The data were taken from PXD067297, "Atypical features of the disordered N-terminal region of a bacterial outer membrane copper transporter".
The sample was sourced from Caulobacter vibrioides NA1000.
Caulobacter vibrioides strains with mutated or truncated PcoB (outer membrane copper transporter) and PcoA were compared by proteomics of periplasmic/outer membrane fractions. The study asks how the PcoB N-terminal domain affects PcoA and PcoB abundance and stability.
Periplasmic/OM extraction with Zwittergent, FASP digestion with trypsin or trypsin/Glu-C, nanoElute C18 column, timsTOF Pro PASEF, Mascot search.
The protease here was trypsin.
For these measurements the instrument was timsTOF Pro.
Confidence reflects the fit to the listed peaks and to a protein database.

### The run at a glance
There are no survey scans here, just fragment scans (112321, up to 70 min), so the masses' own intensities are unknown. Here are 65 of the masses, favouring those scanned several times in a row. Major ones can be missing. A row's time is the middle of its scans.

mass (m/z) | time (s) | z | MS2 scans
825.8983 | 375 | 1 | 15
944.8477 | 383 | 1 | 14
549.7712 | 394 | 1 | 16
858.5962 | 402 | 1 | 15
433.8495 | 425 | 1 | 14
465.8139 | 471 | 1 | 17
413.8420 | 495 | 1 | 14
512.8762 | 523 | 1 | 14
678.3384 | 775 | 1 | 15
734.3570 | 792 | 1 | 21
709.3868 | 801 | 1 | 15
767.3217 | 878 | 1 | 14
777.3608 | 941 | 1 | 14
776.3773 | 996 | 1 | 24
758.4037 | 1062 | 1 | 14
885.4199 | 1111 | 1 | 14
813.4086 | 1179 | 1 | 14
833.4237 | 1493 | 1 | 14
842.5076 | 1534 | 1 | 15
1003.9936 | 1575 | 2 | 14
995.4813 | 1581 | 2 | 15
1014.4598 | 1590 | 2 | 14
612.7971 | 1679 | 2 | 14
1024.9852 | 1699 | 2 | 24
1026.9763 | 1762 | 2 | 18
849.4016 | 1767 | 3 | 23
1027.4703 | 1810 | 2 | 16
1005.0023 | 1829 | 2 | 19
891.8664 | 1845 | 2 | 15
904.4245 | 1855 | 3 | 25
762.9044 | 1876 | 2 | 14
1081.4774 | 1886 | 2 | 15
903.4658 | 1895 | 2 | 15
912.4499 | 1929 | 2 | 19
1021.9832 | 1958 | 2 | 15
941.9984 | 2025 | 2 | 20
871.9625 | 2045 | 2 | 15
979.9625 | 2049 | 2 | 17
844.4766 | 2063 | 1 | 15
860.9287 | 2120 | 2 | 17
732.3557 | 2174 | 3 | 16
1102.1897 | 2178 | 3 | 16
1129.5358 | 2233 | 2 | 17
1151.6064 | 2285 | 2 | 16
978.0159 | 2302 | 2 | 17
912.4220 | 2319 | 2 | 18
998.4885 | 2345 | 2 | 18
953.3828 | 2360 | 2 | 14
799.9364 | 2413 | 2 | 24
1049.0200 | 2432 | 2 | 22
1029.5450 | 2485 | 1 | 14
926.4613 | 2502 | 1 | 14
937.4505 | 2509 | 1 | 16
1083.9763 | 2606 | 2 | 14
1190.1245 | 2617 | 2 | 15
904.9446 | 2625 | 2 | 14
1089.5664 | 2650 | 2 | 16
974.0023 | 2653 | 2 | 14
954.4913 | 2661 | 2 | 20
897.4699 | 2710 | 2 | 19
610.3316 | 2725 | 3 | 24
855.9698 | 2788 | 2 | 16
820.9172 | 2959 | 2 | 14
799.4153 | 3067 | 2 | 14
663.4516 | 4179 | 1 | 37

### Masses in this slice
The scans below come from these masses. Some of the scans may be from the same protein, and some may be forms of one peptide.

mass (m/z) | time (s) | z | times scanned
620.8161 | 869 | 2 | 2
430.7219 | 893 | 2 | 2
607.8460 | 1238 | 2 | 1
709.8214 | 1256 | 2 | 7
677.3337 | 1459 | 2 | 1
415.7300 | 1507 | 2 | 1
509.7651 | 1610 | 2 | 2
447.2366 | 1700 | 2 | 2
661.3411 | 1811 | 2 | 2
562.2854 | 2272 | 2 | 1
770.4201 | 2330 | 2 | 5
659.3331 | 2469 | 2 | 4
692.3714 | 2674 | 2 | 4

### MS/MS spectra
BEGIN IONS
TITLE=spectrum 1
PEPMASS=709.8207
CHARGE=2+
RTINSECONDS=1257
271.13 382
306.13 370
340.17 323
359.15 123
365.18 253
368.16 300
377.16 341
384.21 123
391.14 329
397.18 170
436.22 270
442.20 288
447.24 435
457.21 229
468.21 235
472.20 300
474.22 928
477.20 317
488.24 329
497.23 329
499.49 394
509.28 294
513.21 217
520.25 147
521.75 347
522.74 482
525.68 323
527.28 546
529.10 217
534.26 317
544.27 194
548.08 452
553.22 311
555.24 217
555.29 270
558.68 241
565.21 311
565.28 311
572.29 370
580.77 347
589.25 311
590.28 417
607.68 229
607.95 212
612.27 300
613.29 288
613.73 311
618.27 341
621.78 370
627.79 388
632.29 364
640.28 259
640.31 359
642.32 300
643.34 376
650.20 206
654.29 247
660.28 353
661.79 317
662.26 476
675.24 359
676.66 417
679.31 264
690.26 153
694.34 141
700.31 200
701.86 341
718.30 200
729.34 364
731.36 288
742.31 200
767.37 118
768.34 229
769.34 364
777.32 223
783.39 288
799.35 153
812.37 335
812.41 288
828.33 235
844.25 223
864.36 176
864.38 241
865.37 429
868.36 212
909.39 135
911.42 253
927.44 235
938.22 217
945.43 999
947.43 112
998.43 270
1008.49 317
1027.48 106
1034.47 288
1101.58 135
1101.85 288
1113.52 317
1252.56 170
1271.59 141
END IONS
Proposed peptide: AGQGAGLSSTDPATGE
Assignment confidence: 99%
Ion assignments: 945.43: b11 | 474.22: y5 | 306.13: y3 | 729.34: b9 | 377.16: y4 | 1113.52: b13 | 589.25: y6 | 368.16: b5-NH3 | 642.32: b8 | 442.20: b6 | 1034.47: y11 | 555.29: b7 | 777.32: y8 | 864.36: y9 | 1271.59: b15 | 359.15: y4-H2O

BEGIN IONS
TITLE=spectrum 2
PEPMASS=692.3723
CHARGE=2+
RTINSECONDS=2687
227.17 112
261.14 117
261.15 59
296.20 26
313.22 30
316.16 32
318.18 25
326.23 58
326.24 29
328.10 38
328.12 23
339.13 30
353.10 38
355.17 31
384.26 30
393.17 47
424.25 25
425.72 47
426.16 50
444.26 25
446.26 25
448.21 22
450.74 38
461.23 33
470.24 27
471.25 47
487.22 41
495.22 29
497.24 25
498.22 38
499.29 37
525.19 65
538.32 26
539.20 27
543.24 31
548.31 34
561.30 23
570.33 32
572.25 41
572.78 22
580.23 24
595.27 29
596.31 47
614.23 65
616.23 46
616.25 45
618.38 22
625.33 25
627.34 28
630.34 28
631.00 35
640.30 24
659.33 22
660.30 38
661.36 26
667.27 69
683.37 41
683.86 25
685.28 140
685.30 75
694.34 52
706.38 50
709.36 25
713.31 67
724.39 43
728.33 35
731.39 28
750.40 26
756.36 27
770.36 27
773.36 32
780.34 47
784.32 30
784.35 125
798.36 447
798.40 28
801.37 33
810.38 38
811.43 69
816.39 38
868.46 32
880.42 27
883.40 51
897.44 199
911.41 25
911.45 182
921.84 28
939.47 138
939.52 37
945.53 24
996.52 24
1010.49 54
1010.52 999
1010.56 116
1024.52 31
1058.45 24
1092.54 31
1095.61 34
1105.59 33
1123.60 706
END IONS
Proposed peptide: LIVPDDASGAAIIE
Assignment confidence: 99%
Ion assignments: 1010.52: b11 | 1123.60: b12 | 939.47: b10 | 261.14: y2 | 227.17: b2 | 811.43: b8 | 706.38: b7-H2O | 724.39: b7 | 683.37: precursor-H2O++ | 1105.59: b12-H2O | 326.24: b3 | 731.39: y8 | 538.32: b5 | 683.86: precursor-NH3++ | 328.12: internal-PDD

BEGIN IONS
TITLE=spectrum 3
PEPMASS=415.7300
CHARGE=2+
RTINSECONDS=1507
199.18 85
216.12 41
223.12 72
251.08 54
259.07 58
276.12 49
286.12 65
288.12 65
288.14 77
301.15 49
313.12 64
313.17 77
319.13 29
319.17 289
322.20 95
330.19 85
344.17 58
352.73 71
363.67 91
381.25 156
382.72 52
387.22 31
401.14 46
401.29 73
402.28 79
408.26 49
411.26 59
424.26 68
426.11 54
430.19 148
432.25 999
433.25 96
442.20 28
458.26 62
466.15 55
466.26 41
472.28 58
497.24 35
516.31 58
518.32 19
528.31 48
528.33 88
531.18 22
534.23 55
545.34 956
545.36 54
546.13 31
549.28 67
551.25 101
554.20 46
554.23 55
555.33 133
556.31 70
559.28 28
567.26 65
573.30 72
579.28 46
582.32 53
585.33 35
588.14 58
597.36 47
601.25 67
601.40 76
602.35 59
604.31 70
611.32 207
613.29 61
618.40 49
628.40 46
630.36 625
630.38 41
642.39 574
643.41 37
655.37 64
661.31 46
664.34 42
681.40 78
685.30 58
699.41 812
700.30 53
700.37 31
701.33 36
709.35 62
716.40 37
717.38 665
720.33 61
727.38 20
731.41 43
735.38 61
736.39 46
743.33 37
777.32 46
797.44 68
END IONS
Proposed peptide: MGPLISGR
Assignment confidence: 99%
Ion assignments: 432.25: y4 | 545.34: y5 | 699.41: y7 | 642.39: y6 | 319.17: y3 | 381.25: internal-GPLI | 681.40: y7-H2O | 286.12: b3 | 411.26: internal-PLIS | 528.31: y5-NH3

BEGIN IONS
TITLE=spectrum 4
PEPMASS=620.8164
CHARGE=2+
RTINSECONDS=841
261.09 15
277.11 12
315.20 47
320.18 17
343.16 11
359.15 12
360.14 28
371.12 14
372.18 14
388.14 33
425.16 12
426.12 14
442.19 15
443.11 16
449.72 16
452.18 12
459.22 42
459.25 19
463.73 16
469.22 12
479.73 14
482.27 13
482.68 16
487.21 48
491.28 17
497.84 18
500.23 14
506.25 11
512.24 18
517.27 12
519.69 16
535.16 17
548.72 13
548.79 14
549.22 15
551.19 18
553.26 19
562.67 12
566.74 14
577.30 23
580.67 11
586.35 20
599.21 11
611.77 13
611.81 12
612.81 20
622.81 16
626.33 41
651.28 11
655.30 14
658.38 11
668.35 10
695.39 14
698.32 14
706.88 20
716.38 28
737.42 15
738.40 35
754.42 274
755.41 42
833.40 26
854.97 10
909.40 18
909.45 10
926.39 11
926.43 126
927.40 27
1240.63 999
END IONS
Proposed peptide: SGDQVPARDPAK
Assignment confidence: 99%
Ion assignments: 1240.63: precursor | 754.42: y7 | 926.43: b9 | 487.21: b5 | 315.20: y3 | 459.22: a5 | 388.14: b4 | 577.30: y11++ | 512.24: b10++ | 909.40: b9-NH3 | 491.28: y9++ | 320.18: y6-H2O++ | 463.73: b9++ | 655.30: b7 | 371.12: b4-NH3 | 548.79: y10++ | 482.27: y9-H2O++ | 611.81: precursor-H2O++ | 343.16: internal-DQV

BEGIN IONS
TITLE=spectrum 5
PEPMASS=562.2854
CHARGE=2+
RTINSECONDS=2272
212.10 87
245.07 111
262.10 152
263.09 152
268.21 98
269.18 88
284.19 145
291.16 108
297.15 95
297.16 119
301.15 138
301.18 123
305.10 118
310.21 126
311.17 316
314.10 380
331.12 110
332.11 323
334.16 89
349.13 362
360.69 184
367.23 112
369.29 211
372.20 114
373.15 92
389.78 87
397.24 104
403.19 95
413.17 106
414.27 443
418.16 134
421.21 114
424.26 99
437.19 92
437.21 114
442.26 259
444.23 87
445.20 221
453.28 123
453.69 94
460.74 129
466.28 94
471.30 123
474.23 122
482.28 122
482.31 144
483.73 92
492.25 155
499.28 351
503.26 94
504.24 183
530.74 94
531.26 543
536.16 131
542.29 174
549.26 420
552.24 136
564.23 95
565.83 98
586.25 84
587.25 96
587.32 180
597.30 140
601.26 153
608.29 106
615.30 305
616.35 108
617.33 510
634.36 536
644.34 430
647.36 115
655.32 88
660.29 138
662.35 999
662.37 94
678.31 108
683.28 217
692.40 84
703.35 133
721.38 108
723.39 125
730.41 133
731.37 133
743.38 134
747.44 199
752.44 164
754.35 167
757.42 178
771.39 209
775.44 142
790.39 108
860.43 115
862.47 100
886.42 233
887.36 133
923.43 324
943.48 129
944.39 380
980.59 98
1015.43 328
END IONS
Proposed peptide: YGLSAGLISNE
Assignment confidence: 99%
Ion assignments: 662.35: b7 | 531.26: b6-H2O | 634.36: a7 | 644.34: b7-H2O | 549.26: b6 | 349.13: y3 | 332.11: y3-NH3 | 615.30: y6-NH3 | 445.20: y4-NH3 | 747.44: a8 | 757.42: b8-H2O | 492.25: b5 | 262.10: y2 | 775.44: b8 | 703.35: y7 | 943.48: y10-NH3 | 474.23: b5-H2O | 421.21: b4 | 245.07: y2-NH3 | 331.12: y3-H2O | 790.39: y8 | 862.47: b9 | 403.19: b4-H2O

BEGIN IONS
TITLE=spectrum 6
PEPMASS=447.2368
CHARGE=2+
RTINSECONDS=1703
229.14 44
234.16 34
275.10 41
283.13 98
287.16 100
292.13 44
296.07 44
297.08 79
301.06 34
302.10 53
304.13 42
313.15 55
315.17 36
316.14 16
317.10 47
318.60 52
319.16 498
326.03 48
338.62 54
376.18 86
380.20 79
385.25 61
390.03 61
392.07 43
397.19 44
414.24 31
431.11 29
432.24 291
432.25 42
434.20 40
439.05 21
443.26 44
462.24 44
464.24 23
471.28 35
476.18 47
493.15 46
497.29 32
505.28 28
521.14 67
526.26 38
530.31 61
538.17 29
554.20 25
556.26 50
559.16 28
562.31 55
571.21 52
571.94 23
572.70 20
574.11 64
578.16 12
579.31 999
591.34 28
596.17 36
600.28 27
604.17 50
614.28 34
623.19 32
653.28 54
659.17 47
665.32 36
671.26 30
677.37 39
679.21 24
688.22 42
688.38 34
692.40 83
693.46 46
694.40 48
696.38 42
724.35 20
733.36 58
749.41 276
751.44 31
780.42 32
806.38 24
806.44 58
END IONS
Proposed peptide: SGGLFIDGK
Assignment confidence: 99%
Ion assignments: 579.31: y5 | 319.16: y3 | 432.24: y4 | 749.41: y7 | 376.18: internal-FID | 692.40: y6 | 806.44: y8 | 462.24: b5 | 315.17: b4 | 414.24: y4-H2O

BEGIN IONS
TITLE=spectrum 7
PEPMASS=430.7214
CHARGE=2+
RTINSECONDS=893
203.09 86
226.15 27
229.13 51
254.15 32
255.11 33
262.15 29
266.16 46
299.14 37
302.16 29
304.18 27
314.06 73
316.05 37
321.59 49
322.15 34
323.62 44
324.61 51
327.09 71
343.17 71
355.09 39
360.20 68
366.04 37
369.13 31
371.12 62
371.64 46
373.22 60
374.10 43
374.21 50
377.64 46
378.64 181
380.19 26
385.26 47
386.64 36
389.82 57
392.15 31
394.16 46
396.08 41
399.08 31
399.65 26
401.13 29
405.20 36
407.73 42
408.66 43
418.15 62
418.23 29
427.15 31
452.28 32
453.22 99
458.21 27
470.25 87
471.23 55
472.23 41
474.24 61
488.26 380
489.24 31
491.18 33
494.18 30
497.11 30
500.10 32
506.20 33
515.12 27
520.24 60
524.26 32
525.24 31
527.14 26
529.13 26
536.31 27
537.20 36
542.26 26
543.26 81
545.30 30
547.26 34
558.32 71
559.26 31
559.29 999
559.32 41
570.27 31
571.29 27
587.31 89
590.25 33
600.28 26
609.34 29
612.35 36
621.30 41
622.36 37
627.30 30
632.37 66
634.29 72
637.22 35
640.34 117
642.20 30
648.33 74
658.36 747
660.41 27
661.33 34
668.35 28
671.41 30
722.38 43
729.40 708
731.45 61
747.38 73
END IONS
Proposed peptide: MAVAQANR
Assignment confidence: 99%
Ion assignments: 559.29: y5 | 658.36: y6 | 729.40: y7 | 488.26: y4 | 470.25: y4-H2O | 203.09: b2 | 343.17: y3-NH3 | 360.20: y3 | 471.23: y4-NH3 | 302.16: b3 | 542.26: y5-NH3

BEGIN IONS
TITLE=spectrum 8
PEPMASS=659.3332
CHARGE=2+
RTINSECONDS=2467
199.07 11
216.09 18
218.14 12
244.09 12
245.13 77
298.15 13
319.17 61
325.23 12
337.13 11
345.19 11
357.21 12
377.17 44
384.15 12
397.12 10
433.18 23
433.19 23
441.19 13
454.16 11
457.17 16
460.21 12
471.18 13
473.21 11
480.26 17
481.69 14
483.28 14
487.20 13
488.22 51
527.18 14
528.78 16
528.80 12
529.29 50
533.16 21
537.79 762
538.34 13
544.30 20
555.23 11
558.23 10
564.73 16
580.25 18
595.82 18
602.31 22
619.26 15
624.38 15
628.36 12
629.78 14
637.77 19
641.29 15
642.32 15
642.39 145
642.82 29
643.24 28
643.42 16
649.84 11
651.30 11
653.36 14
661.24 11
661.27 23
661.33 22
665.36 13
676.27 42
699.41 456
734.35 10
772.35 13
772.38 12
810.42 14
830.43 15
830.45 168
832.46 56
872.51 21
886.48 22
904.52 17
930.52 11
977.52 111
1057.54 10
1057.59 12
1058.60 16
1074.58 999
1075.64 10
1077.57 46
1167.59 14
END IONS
Against scan 3, the neutral mass is about 487.21 Da heavier. Recurring here: that scan's y3, y6 and y7.
Proposed peptide: NEPFMGPLISGR
Assignment confidence: 99%
Ion assignments: 1074.58: y10 | 537.79: y10++ | 699.41: y7 | 830.45: y8 | 642.39: y6 | 977.52: y9 | 319.17: y3 | 488.22: b4 | 676.27: b6 | 602.31: y11++ | 216.09: a2 | 480.26: y9-H2O++ | 528.78: y10-H2O++ | 624.38: y6-H2O | 471.18: b4-NH3 | 460.21: a4 | 244.09: b2 | 1057.54: y10-NH3

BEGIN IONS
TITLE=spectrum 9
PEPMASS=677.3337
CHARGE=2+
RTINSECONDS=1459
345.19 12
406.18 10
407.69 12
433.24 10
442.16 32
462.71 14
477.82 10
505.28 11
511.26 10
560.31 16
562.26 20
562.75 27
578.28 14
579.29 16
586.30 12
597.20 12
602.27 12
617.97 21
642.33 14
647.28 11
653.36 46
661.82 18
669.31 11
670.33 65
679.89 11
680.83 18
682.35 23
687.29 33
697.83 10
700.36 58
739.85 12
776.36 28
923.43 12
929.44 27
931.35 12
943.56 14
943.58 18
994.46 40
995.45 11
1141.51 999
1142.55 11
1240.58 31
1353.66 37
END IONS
Proposed peptide: LVPDNDPDRLAE
Assignment confidence: 30%
Ion assignments: 1141.51: y10 | 700.36: y6 | 1353.66: precursor | 442.16: internal-PDND | 1240.58: y11 | 562.75: y10-NH3++ | 929.44: y8 | 682.35: y6-H2O | 562.26: y10-H2O++

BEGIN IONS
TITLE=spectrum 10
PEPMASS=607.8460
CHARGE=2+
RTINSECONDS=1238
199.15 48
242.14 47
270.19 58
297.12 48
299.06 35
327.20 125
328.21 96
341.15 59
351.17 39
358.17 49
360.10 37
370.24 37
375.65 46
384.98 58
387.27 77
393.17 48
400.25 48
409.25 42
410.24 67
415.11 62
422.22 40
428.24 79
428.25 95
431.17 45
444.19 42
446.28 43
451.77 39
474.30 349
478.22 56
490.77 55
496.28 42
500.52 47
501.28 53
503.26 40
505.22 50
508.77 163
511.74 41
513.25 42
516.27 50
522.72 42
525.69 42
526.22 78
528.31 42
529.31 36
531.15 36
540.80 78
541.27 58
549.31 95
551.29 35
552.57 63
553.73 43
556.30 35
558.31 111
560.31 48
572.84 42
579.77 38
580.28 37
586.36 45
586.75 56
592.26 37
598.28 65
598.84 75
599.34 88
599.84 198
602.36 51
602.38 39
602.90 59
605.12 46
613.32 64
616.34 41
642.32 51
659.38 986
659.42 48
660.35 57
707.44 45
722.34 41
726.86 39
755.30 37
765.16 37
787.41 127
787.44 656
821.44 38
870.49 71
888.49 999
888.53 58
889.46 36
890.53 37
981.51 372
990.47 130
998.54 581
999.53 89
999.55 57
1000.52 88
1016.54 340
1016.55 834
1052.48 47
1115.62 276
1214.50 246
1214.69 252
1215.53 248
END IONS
Proposed peptide: VVQTQGQSLVR
Assignment confidence: 99%
Ion assignments: 888.49: y8 | 659.38: y6 | 1016.55: y9 | 787.44: y7 | 998.54: y9-H2O | 474.30: y4 | 1115.62: y10 | 508.77: y9++ | 327.20: b3 | 558.31: y10++ | 428.25: b4 | 549.31: y10-H2O++ | 999.53: y9-NH3 | 599.34: precursor-NH3++ | 387.27: y3 | 598.84: precursor-H2O++ | 870.49: y8-H2O | 410.24: b4-H2O | 613.32: b6 | 602.36: y5 | 358.17: internal-QTQ | 528.31: a5 | 370.24: y3-NH3 | 556.30: b5

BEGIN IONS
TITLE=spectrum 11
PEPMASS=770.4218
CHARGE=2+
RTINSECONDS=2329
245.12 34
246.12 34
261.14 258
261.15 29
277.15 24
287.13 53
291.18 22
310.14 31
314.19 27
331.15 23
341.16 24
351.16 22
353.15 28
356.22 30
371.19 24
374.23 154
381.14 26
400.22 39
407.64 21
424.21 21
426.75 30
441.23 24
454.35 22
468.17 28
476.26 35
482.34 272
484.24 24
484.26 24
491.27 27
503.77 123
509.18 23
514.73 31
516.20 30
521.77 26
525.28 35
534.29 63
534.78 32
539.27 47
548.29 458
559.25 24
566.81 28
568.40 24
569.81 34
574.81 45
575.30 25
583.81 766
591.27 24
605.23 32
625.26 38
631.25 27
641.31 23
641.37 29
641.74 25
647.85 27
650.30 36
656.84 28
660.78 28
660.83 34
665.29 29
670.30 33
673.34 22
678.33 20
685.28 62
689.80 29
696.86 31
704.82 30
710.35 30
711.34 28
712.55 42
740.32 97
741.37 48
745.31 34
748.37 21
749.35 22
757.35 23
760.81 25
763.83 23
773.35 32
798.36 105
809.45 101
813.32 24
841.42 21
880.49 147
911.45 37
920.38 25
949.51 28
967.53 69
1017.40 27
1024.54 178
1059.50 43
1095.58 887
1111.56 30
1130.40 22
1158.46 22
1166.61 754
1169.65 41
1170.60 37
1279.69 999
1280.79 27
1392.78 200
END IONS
Relative to scan 2, the neutral mass is about 156.10 Da heavier. The peaks in common include that scan's y2. Moved by the same mass: scan 2's b3 to 482.34 (b4 here), b7 to 880.49 (b8 here), b10 to 1095.58 (b11 here), b11 to 1166.61 (b12 here), b12 to 1279.69 (b13 here).
Proposed peptide: RLIVPDDASGAAIIE
Assignment confidence: 99%
Ion assignments: 1279.69: b13 | 1095.58: b11 | 583.81: b12++ | 1166.61: b12 | 548.29: b11++ | 482.34: b4 | 261.14: y2 | 1392.78: b14 | 1024.54: b10 | 374.23: y3 | 880.49: b8 | 503.77: b10-H2O++ | 809.45: b7 | 287.13: internal-ASGA | 574.81: b12-H2O++ | 356.22: y3-H2O | 949.51: b9-H2O | 575.30: b12-NH3++ | 484.26: b9++ | 454.35: a4

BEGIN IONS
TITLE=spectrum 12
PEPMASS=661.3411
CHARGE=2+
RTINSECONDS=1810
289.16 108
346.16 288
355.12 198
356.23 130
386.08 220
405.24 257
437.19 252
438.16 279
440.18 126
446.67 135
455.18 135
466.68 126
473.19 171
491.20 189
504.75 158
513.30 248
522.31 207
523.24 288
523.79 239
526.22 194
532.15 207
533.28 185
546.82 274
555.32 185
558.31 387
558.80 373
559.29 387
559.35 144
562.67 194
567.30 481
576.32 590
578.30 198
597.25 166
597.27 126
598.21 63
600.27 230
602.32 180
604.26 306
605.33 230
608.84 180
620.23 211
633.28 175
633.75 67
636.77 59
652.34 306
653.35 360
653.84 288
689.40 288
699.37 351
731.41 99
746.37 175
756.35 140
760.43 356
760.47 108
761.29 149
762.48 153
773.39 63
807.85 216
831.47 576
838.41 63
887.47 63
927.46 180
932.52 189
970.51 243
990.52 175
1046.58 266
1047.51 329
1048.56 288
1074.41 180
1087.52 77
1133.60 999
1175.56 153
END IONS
Proposed peptide: unidentified

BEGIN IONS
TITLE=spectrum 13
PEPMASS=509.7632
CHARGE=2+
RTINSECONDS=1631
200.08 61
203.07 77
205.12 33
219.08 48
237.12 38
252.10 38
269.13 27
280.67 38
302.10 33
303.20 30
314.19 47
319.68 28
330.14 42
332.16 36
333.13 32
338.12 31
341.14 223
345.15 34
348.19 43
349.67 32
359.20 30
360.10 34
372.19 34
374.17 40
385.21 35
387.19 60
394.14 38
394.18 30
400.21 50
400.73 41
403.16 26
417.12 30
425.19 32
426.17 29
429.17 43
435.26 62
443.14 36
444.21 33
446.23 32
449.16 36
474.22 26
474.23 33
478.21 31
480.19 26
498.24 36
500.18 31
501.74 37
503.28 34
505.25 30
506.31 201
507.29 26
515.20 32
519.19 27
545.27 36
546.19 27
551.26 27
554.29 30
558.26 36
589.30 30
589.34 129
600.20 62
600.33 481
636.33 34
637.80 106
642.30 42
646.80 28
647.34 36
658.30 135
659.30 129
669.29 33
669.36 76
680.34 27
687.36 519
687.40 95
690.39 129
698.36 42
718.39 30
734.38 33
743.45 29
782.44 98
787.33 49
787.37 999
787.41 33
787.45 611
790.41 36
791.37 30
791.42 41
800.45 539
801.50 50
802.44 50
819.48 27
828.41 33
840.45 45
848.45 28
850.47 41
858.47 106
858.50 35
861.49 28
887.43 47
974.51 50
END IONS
Proposed peptide: SMLSPDQLK
Assignment confidence: 95%
Ion assignments: 800.45: y7 | 687.36: y6 | 600.33: y5 | 341.14: internal-PDQ | 782.44: y7-H2O | 669.36: y6-H2O | 219.08: b2 | 400.73: y7++ | 498.24: b5-H2O | 332.16: b3 | 503.28: y4

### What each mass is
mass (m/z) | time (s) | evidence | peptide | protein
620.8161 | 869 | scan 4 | SGDQVPARDPAK | Poly(3-hydroxyalkanoate) polymerase (A0A0H3C9D4)
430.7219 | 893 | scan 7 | MAVAQANR | Glycosyltransferase (A0A0H3CEG8)
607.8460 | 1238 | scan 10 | VVQTQGQSLVR | Poly(3-hydroxyalkanoate) polymerase (A0A0H3C9D4)
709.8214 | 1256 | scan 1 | AGQGAGLSSTDPATGE | astD2
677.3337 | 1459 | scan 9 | LVPDNDPDRLAE (only a guess) | Glycosyltransferase (A0A0H3CEG8), if the peptide is right
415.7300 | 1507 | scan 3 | MGPLISGR | astD2
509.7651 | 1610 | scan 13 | SMLSPDQLK | Poly(3-hydroxyalkanoate) polymerase (A0A0H3C9D4)
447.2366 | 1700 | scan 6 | SGGLFIDGK | astD2
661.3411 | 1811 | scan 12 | unlabelled | -
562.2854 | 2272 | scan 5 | YGLSAGLISNE | astD2
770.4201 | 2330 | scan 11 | RLIVPDDASGAAIIE | astD2
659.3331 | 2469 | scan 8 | NEPFMGPLISGR | astD2
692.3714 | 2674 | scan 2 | LIVPDDASGAAIIE | astD2

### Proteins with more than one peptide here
- Scans 1, 2, 3, 5, 6, 8 and 11: 7 peptides of N-succinylglutamate 5-semialdehyde dehydrogenase 2 (astD2, Q9A7W2). These scans cover residues 2-10, 13-28, 284-298, 316-327 and 400-410 of its 485 residues.
- Scans 4, 10 and 13: 3 peptides of Poly(3-hydroxyalkanoate) polymerase (CCNA_01444, A0A0H3C9D4). These scans cover residues 77-85, 254-264 and 641-652 of its 672 residues.